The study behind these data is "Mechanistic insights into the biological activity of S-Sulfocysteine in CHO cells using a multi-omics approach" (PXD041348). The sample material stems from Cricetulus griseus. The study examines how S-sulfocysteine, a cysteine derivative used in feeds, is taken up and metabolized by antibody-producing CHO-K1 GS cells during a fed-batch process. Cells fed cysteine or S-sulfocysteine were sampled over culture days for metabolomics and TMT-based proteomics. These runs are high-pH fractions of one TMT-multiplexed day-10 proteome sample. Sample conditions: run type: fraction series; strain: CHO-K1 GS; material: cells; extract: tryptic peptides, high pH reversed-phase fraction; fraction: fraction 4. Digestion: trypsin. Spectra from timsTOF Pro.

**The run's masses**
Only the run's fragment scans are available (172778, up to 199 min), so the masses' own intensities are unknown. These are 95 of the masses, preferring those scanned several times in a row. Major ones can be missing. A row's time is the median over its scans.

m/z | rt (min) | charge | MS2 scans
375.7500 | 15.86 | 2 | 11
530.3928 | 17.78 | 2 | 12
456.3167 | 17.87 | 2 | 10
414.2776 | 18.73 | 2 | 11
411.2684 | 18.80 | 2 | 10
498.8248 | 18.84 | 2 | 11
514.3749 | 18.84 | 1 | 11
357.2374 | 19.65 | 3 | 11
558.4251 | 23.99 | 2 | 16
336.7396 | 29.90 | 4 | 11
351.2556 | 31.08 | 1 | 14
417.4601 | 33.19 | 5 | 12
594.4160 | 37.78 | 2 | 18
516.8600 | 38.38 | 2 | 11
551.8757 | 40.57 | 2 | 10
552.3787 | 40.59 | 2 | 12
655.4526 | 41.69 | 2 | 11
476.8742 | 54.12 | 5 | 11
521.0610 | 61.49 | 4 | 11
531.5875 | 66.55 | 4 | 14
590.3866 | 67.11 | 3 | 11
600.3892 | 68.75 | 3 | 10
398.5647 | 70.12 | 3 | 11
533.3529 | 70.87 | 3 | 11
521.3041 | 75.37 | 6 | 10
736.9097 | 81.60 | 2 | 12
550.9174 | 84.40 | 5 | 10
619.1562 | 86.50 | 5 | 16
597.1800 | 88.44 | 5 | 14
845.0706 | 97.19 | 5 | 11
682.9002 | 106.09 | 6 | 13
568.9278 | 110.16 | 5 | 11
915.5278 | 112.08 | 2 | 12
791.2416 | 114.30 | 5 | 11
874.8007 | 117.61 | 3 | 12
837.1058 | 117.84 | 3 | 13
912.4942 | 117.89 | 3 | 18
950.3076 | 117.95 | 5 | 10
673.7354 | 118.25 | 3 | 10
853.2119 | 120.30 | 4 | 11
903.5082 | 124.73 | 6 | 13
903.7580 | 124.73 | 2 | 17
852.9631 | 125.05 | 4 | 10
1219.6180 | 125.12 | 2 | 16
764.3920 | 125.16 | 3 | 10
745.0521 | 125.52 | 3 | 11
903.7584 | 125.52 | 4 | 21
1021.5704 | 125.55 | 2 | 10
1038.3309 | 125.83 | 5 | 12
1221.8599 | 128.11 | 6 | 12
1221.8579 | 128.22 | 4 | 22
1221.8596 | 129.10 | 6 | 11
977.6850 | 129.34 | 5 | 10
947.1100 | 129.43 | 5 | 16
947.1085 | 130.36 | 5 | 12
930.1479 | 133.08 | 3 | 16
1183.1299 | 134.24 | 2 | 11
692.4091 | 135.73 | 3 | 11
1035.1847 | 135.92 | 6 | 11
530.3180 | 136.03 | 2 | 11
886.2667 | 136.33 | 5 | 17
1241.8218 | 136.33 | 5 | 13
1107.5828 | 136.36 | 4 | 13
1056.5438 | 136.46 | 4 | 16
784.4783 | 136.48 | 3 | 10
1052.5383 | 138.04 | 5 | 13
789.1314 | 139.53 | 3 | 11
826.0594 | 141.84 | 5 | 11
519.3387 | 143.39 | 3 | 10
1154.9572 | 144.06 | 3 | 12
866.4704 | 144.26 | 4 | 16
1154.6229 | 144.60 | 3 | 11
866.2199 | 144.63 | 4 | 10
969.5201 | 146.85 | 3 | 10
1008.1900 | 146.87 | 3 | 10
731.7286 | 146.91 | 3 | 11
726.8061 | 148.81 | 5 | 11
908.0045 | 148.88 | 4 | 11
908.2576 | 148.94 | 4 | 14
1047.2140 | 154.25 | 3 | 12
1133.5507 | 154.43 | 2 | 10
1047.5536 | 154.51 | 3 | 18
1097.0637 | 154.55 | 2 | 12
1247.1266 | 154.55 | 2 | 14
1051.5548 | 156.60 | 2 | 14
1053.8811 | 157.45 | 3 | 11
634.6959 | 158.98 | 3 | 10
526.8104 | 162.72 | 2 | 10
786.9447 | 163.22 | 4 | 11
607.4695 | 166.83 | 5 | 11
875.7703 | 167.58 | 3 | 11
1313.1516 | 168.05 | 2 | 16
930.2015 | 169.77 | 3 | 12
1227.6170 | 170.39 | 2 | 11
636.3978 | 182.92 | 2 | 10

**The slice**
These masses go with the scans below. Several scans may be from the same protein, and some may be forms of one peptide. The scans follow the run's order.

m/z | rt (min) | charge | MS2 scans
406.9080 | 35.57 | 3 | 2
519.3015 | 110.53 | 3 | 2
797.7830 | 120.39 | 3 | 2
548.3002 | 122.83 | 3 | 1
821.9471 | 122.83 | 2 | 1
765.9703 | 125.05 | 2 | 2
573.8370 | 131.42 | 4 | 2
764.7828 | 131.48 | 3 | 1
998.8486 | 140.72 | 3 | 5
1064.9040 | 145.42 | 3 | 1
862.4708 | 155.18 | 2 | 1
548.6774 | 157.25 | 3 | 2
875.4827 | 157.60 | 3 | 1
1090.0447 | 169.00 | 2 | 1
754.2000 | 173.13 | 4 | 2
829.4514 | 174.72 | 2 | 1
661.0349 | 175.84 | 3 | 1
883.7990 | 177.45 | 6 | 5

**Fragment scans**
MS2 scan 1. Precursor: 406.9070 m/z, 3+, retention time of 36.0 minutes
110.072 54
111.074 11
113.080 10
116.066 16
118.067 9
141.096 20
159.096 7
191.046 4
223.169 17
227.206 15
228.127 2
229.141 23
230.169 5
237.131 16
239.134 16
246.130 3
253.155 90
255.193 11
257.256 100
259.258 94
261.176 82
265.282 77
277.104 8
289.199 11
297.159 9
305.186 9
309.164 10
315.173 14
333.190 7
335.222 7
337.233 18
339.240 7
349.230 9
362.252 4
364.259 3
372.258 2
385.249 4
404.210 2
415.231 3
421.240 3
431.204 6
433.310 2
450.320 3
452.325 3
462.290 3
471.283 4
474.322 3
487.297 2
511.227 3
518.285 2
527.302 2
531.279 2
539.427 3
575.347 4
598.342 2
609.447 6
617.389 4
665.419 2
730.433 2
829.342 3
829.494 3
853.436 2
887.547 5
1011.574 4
Candidate sequences: no confident match

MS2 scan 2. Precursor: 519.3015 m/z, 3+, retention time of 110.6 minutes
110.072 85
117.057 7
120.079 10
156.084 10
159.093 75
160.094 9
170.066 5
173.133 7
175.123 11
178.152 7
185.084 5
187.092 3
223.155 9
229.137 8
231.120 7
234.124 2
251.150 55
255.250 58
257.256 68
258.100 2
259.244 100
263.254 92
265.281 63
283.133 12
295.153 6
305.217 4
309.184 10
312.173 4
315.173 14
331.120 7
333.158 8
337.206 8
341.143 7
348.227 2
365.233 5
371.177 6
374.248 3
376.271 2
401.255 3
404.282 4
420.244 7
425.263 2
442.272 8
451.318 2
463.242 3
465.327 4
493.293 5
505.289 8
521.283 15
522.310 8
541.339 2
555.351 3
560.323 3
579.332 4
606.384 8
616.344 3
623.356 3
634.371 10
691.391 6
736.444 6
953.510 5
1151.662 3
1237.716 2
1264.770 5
Candidate sequences:
- [TMTpro]-DTLWLTPLHR, near certain
Protein: Serine/threonine-protein phosphatase 6 regulatory ankyrin repeat subunit C isoform X2 (Ankrd52, A0A9J7J7H1)
Matched peaks:
312.173,y2
425.263,y3
522.310,y4
623.356,y5
736.444,y6
420.244,b1
521.283,b2
634.371,b3
691.391,b9(2+)
295.153,y2-17
505.289,y4-17
560.323,y9-17(2+)
493.293,a2
606.384,a3
110.072,immonium H
159.093,immonium W

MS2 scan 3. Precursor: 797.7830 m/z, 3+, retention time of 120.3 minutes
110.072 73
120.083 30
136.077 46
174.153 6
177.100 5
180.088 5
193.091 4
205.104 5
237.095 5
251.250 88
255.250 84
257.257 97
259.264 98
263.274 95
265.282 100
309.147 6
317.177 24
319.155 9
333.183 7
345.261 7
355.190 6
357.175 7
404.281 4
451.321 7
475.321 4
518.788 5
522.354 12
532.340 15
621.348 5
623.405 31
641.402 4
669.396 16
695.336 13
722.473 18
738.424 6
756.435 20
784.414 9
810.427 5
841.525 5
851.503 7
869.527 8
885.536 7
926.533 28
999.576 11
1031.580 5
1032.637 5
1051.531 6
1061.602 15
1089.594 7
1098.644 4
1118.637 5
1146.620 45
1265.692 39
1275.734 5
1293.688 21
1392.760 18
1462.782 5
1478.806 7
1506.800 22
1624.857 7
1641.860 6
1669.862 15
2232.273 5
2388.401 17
Candidate sequences:
- [TMTpro]-VAGHSLGYGFVNYVTAK[TMTpro], near certain
Protein: ELAV-like protein (I79_013537, G3HRR5)
Matched peaks:
451.321,y1
522.354,y2
623.405,y3
722.473,y4
885.536,y5
999.576,y6
1098.644,y7
404.281,b1
475.321,b2
532.340,b3
669.396,b4
756.435,b5
869.527,b6
926.533,b7
1089.594,b8
1146.620,b9
1293.688,b10
1392.760,b11
1506.800,b12
1669.862,b13
738.424,b5-18
851.503,b6-18
641.402,a4
841.525,a6
1061.602,a8
1265.692,a10
1478.806,a12
1641.860,a13
110.072,immonium H
120.083,immonium F
136.077,immonium Y

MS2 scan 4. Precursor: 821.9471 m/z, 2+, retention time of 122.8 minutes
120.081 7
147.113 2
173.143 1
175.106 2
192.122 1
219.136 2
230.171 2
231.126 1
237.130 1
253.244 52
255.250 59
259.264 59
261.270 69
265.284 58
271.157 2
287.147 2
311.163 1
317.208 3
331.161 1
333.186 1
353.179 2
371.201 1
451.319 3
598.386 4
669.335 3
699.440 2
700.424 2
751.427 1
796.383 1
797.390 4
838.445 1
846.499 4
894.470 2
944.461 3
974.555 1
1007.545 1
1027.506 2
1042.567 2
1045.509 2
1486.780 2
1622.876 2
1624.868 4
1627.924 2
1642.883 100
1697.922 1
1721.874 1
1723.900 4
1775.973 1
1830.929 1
Candidate sequences:
- [TMTpro]-C[Carbamidomethyl]GFQFTFK[TMTpro], likely
Protein: DnaJ homolog subfamily A member 2 (Dnaja2, A0A8C2MJR1), if the peptide is right
Matched peaks:
451.319,y1
598.386,y2
699.440,y3
846.499,y4
974.555,y5
669.335,b3
797.390,b4
944.461,b5
1045.509,b6
1027.506,b6-18
1642.883,precursor
120.081,immonium F

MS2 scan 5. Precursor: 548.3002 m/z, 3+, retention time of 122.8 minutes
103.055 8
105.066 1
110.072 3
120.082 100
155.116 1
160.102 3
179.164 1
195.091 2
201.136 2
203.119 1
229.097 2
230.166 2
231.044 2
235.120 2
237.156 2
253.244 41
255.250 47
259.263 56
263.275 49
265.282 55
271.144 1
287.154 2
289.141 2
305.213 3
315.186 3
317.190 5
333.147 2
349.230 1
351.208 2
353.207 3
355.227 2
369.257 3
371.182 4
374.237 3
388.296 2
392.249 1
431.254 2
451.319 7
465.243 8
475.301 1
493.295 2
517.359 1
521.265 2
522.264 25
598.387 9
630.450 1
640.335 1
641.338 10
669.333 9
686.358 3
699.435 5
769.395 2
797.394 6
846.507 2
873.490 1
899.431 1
Candidate sequences:
- [TMTpro]-C[Carbamidomethyl]GFQFTFK[TMTpro], near certain
Protein: DnaJ homolog subfamily A member 2 (Dnaja2, A0A8C2MJR1)
Matched peaks:
451.319,y1
598.387,y2
699.435,y3
846.507,y4
465.243,b1
522.264,b2
669.333,b3
797.394,b4
641.338,a3
769.395,a4
120.082,immonium F
305.213,tag ion

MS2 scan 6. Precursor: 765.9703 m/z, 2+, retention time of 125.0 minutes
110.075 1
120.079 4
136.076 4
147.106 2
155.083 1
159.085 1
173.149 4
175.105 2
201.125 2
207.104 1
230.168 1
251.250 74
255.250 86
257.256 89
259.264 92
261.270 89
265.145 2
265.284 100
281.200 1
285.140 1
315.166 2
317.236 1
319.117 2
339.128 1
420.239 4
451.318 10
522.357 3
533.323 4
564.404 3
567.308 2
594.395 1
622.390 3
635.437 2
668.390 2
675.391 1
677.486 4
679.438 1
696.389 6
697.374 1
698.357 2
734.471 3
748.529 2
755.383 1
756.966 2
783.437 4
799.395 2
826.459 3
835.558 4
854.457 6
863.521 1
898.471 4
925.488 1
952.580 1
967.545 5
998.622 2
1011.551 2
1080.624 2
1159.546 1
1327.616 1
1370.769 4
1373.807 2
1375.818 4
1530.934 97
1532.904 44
Candidate sequences:
- [TMTpro]-DLYSALIK[TMTpro], very likely
Protein: CAAX prenyl protease (Zmpste24, G3HCM4)
Matched peaks:
451.318,y1
564.404,y2
677.486,y3
748.529,y4
835.558,y5
998.622,y6
420.239,b1
533.323,b2
696.389,b3
854.457,b5
967.545,b6
1080.624,b7
668.390,a3
826.459,a5
756.966,precursor-18(2+)
1530.934,precursor
136.076,immonium Y

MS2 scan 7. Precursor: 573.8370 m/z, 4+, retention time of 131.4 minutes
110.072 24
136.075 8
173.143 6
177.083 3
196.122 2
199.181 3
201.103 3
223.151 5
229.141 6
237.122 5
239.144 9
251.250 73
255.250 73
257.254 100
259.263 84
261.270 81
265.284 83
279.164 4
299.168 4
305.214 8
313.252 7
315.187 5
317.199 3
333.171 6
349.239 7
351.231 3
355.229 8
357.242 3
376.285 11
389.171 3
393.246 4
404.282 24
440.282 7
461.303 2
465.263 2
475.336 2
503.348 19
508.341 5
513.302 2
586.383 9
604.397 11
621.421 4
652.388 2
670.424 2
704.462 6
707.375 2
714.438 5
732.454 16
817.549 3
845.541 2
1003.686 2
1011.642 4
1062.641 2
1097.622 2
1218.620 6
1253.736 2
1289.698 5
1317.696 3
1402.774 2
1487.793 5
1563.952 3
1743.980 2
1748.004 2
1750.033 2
Candidate sequences:
- [TMTpro]-SQEGRPMQVIGALIGK[TMTpro], very likely
Protein: COP9 signalosome complex subunit 6 (Cops6, G3I5F0)
Matched peaks:
508.341,y2
621.421,y3
1218.620,b8
1317.696,b9
1487.793,b11
604.397,y3-17
845.541,y6-17
707.375,b10-17(2+)
1289.698,a9
305.214,tag ion

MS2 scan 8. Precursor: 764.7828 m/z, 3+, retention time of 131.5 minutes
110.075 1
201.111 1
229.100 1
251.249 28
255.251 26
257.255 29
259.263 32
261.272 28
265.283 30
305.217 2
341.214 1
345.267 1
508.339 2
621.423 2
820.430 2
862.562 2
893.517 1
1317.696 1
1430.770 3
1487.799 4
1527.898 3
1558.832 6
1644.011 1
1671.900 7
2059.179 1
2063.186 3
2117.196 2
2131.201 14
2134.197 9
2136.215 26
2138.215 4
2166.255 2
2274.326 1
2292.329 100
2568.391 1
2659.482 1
Same neutral mass as scan 7, in a different charge state and at about the same time. Shared peaks include that scan's b9, b11, y2 and y3.
Candidate sequences:
- [TMTpro]-SQEGRPMQVIGALIGK[TMTpro], very likely
Protein: COP9 signalosome complex subunit 6 (Cops6, G3I5F0)
Matched peaks:
508.339,y2
621.423,y3
862.562,y6
1644.011,y13
1317.696,b9
1430.770,b10
1487.799,b11
1558.832,b12
1671.900,b13
2292.329,precursor

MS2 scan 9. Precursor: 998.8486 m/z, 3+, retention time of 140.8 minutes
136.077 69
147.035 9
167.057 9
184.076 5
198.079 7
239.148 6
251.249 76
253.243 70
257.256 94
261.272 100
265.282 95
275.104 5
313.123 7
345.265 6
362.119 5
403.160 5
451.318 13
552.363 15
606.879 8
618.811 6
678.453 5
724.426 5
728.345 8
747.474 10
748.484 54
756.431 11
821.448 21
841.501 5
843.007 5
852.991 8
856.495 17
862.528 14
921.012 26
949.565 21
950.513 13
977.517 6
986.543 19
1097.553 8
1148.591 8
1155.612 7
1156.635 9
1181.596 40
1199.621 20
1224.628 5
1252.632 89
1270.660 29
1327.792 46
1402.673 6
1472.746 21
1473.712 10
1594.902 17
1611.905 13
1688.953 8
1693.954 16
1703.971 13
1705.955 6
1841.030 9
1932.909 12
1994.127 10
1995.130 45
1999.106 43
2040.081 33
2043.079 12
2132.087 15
Candidate sequences:
- [TMTpro]-SFPNAYNTAMAVC[Carbamidomethyl]NSISNPVTK[TMTpro], very likely
Protein: mRNA-capping enzyme (LOC100773893, A0A8C2QNY1)
Matched peaks:
451.318,y1
552.363,y2
748.484,y4
862.528,y5
949.565,y6
821.448,b5
1199.621,b8
1270.660,b9
1932.909,b15
1181.596,b8-18
1252.632,b9-18
136.077,immonium Y

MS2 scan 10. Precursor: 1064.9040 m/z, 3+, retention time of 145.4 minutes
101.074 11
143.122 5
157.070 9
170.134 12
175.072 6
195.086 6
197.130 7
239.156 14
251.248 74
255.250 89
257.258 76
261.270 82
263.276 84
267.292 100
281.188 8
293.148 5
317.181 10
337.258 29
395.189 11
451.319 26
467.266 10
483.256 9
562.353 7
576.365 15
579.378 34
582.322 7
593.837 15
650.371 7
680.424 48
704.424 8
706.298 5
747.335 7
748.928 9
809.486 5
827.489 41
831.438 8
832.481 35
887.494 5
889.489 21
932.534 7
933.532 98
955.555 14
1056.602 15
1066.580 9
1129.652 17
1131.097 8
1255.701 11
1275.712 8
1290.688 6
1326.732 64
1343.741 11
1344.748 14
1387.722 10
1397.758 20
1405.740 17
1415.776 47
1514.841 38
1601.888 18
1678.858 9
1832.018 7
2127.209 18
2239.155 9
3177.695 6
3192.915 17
Candidate sequences:
- [TMTpro]-SLAQQTPVGSAAVSSVDSFTQFTQK[TMTpro], near certain
Protein: Protein Hikeshi (Hikeshi, G3HXS2)
Matched peaks:
451.319,y1
579.378,y2
680.424,y3
827.489,y4
955.555,y5
1056.602,y6
1290.688,y8
1405.740,y9
1678.858,y12
576.365,b3
704.424,b4
832.481,b5
933.532,b6
1129.652,b8
1344.748,b11
1415.776,b12
1514.841,b13
1601.888,b14
562.353,y2-17
809.486,y4-18
1387.722,y9-18
1255.701,b10-18
1326.732,b11-18
1397.758,b12-18
175.072,internal-SS
197.130,internal-PV
483.256,internal-PVGSAA

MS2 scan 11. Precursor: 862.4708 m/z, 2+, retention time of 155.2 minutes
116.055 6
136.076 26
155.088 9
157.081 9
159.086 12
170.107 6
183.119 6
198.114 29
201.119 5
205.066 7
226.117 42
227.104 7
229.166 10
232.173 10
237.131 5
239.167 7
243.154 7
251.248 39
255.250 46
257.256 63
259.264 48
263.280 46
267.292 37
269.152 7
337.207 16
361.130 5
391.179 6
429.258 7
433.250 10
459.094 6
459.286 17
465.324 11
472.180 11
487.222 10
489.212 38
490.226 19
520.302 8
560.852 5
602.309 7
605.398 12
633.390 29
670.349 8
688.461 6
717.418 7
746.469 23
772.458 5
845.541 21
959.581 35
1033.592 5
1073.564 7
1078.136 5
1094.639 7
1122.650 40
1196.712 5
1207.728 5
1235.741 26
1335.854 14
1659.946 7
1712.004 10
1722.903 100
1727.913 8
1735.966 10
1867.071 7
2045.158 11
Candidate sequences:
- [TMTpro]-TNLIVNYLPQNM, near certain
Protein: ELAV-like protein (I79_013537, G3HRR5)
Matched peaks:
489.212,y4
520.302,b2
633.390,b3
746.469,b4
845.541,b5
959.581,b6
1122.650,b7
1235.741,b8
472.180,y4-17
605.398,a3
1207.728,a8
136.076,immonium Y

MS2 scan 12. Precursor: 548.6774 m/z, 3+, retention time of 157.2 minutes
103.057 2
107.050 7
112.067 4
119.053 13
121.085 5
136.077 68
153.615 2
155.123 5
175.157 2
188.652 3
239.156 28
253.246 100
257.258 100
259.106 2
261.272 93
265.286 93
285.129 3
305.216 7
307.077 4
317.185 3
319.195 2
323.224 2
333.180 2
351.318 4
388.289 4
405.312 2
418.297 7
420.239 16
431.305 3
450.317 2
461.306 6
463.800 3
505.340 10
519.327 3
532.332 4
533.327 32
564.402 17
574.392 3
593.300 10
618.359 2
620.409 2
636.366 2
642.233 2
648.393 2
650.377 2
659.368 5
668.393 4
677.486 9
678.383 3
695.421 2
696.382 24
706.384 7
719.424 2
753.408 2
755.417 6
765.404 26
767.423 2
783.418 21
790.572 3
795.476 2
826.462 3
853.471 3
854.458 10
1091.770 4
Against scan 6, the neutral mass is about 113.08 Da heavier. The peaks in common include that scan's b1, b2, b3 and b5. Shifted by that mass: that scan's y1 to 564.402 (y2 here), y2 to 677.486 (y3 here), y3 to 790.572 (y4 here).
Candidate sequences:
- [TMTpro]-DLYSALIK[TMTpro]L, near certain
Protein: CAAX prenyl protease (Zmpste24, G3HCM4)
Matched peaks:
564.402,y2
677.486,y3
790.572,y4
431.305,y5(2+)
420.239,b1
533.327,b2
696.382,b3
783.418,b4
854.458,b5
678.383,b3-18
765.404,b4-18
505.340,a2
668.393,a3
826.462,a5
136.077,immonium Y
305.216,tag ion

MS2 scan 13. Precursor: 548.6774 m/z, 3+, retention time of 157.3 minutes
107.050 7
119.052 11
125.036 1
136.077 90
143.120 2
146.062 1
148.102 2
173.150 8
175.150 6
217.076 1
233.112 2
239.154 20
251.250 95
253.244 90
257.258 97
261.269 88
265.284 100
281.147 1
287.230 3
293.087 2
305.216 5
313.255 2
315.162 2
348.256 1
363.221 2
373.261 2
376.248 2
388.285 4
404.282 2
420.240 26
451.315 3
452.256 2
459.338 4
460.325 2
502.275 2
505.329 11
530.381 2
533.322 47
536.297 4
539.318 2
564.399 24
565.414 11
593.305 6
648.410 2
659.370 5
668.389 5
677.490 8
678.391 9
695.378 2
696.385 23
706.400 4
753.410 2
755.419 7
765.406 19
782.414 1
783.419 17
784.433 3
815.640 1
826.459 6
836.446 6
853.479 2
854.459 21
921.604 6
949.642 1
The same precursor as scan 12 and at about the same time. The peaks in common include scan 12's b1, b2, b3, b4, b5, y2 and y3.
Candidate sequences:
- [TMTpro]-DLYSALIK[TMTpro]L, near certain
Protein: CAAX prenyl protease (Zmpste24, G3HCM4)
Matched peaks:
564.399,y2
677.490,y3
420.240,b1
533.322,b2
696.385,b3
783.419,b4
854.459,b5
765.406,b4-18
836.446,b5-18
505.329,a2
668.389,a3
755.419,a4
826.459,a5
136.077,immonium Y
305.216,tag ion

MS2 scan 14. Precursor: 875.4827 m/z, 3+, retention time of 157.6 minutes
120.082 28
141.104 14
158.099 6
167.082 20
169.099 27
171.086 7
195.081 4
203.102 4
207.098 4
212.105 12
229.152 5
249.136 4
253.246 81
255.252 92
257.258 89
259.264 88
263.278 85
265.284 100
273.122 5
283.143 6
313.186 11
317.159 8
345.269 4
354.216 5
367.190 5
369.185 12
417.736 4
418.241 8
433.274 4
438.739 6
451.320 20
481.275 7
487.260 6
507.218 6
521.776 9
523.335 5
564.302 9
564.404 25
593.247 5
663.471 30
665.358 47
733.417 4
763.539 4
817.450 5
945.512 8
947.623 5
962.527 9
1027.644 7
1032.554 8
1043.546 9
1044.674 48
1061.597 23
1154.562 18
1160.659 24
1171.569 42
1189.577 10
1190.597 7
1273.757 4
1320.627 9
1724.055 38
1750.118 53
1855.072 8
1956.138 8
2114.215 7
Candidate sequences:
- [TMTpro]-QMTPNPSEMFIPANVVLK[TMTpro], near certain
Protein: Protein Hikeshi (Hikeshi, G3HXS2)
Matched peaks:
451.320,y1
564.404,y2
663.471,y3
947.623,y6
1044.674,y7
433.274,b1
665.358,b3
1189.577,b8
1320.627,b9
1027.644,y7-17
1171.569,b8-18
313.186,internal-NVV
481.275,internal-PANVV
120.082,immonium F

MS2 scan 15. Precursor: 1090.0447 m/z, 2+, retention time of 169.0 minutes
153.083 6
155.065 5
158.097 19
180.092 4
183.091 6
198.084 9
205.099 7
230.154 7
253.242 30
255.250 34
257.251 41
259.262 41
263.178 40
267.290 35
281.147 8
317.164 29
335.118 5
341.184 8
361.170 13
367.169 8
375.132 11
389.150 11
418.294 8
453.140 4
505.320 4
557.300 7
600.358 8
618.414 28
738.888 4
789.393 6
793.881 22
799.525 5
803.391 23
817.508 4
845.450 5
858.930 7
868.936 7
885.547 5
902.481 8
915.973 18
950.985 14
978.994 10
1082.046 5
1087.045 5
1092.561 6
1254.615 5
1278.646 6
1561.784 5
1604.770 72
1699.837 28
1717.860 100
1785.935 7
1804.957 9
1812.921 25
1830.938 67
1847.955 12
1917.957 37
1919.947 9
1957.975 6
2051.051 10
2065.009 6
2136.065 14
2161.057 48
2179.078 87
Candidate sequences: no reliable match

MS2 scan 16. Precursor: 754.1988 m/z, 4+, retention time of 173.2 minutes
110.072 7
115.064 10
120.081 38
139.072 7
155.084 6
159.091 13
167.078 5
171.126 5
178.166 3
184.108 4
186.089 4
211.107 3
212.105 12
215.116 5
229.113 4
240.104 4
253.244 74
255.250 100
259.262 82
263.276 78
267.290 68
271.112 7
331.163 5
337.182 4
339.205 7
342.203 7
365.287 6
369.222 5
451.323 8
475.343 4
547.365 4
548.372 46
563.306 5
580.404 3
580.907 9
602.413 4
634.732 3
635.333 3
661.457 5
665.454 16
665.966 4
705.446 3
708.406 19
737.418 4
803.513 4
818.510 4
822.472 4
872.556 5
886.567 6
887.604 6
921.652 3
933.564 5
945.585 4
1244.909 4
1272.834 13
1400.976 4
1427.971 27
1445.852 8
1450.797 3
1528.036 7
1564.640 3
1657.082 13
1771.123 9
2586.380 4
Candidate sequences:
- [TMTpro]-VK[TMTpro]LPIIGVVENMSGFIC[Carbamidomethyl]PK[TMTpro], near certain
Protein: Cytosolic Fe-S cluster assembly factor NUBP1 (NUBP1, A0A061I0E1)
Matched peaks:
451.323,y1
548.372,y2
708.406,y3
475.343,b3(2+)
580.404,b5(2+)
665.454,b7(2+)
1528.036,b9
1657.082,b10
1771.123,b11
120.081,immonium F

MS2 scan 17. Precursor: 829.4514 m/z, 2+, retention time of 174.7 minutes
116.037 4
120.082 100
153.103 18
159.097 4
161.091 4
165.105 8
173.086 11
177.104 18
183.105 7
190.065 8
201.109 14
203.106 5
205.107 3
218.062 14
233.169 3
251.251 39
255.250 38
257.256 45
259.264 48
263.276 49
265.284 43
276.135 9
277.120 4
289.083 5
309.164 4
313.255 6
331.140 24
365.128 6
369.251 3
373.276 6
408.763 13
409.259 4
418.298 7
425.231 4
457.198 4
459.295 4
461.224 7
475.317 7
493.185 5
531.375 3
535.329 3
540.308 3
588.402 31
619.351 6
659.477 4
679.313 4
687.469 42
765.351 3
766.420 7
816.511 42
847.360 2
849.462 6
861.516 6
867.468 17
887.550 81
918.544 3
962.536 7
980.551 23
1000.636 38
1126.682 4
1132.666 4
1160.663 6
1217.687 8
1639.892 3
Candidate sequences:
- [TMTpro]-IGLVEALC[Carbamidomethyl]GFQF, near certain
Protein: DnaJ homolog subfamily A member 2 (Dnaja2, A0A8C2MJR1)
Matched peaks:
418.298,b1
475.317,b2
588.402,b3
687.469,b4
816.511,b5
887.550,b6
1000.636,b7
1160.663,b8
1217.687,b9
276.135,y2-18
277.120,y2-17
659.477,a4
1132.666,a8
331.140,internal-LC[Carbamidomethyl]G
365.128,internal-C[Carbamidomethyl]GF
493.185,internal-C[Carbamidomethyl]GFQ
120.082,immonium F

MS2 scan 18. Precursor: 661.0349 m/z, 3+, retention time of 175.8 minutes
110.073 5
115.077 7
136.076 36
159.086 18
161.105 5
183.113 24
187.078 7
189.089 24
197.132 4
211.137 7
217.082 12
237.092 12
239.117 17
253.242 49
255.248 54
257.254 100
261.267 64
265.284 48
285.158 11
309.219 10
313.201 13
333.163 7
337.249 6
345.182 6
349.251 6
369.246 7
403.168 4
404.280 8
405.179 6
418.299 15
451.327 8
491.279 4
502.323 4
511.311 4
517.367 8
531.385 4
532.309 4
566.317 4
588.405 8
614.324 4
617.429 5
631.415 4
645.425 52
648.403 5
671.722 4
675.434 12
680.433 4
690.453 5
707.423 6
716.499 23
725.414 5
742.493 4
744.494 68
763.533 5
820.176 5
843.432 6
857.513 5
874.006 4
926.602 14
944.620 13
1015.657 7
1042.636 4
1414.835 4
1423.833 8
Candidate sequences: no reliable match

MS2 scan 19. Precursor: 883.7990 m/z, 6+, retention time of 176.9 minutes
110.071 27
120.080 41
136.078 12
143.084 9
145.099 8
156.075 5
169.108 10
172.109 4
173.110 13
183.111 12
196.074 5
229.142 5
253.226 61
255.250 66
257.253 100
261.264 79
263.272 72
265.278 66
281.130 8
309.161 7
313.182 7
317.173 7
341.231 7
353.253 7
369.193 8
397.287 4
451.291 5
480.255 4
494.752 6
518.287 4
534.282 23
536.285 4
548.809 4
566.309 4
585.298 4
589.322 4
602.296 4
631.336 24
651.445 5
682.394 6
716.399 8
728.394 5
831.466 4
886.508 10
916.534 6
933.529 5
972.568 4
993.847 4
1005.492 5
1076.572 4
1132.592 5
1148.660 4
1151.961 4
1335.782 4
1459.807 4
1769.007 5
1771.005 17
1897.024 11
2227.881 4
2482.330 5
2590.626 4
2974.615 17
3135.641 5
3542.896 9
Candidate sequences: unidentified

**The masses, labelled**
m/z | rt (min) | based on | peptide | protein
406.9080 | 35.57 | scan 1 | unlabelled | -
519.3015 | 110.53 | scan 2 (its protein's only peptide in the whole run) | [TMTpro]-DTLWLTPLHR | Ankrd52 (rests on one peptide)
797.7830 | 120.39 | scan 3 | [TMTpro]-VAGHSLGYGFVNYVTAK[TMTpro] | ELAV-like protein (G3HRR5)
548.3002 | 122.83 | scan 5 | [TMTpro]-C[Carbamidomethyl]GFQFTFK[TMTpro] | Dnaja2
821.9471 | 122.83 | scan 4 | [TMTpro]-C[Carbamidomethyl]GFQFTFK[TMTpro] (uncertain) | Dnaja2, if the peptide is right
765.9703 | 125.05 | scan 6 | [TMTpro]-DLYSALIK[TMTpro] | Zmpste24
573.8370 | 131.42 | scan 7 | [TMTpro]-SQEGRPMQVIGALIGK[TMTpro] | Cops6
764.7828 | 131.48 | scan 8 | [TMTpro]-SQEGRPMQVIGALIGK[TMTpro] | Cops6
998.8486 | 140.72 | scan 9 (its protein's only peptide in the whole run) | [TMTpro]-SFPNAYNTAMAVC[Carbamidomethyl]NSISNPVTK[TMTpro] | mRNA-capping enzyme (A0A8C2QNY1) (rests on one peptide)
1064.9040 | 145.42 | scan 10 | [TMTpro]-SLAQQTPVGSAAVSSVDSFTQFTQK[TMTpro] | Hikeshi
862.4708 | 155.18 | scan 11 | [TMTpro]-TNLIVNYLPQNM | ELAV-like protein (G3HRR5)
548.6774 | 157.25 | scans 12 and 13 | [TMTpro]-DLYSALIK[TMTpro]L | Zmpste24
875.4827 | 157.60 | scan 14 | [TMTpro]-QMTPNPSEMFIPANVVLK[TMTpro] | Hikeshi
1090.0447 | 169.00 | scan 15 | unlabelled | -
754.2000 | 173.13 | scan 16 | [TMTpro]-VK[TMTpro]LPIIGVVENMSGFIC[Carbamidomethyl]PK[TMTpro] | NUBP1
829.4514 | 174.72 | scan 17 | [TMTpro]-IGLVEALC[Carbamidomethyl]GFQF | Dnaja2
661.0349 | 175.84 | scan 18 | unlabelled | -
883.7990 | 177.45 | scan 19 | unlabelled | -

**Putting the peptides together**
- Scans 3 and 11: 2 peptides of ELAV-like protein (I79_013537, G3HRR5). These scans cover residues 12-23 and 48-64 of its 335 residues.
- Scans 5 and 17: 2 peptides of DnaJ homolog subfamily A member 2 (Dnaja2, A0A8C2MJR1). These scans cover residues 273-287 of its 412 residues. Scan 4 may belong here too.
- Scans 6, 12 and 13: 2 peptides of CAAX prenyl protease (Zmpste24, G3HCM4). These scans cover residues 430-438 of its 475 residues.
- Scans 10 and 14: 2 peptides of Protein Hikeshi (Hikeshi, G3HXS2). These scans cover residues 120-144 and 162-179 of its 197 residues.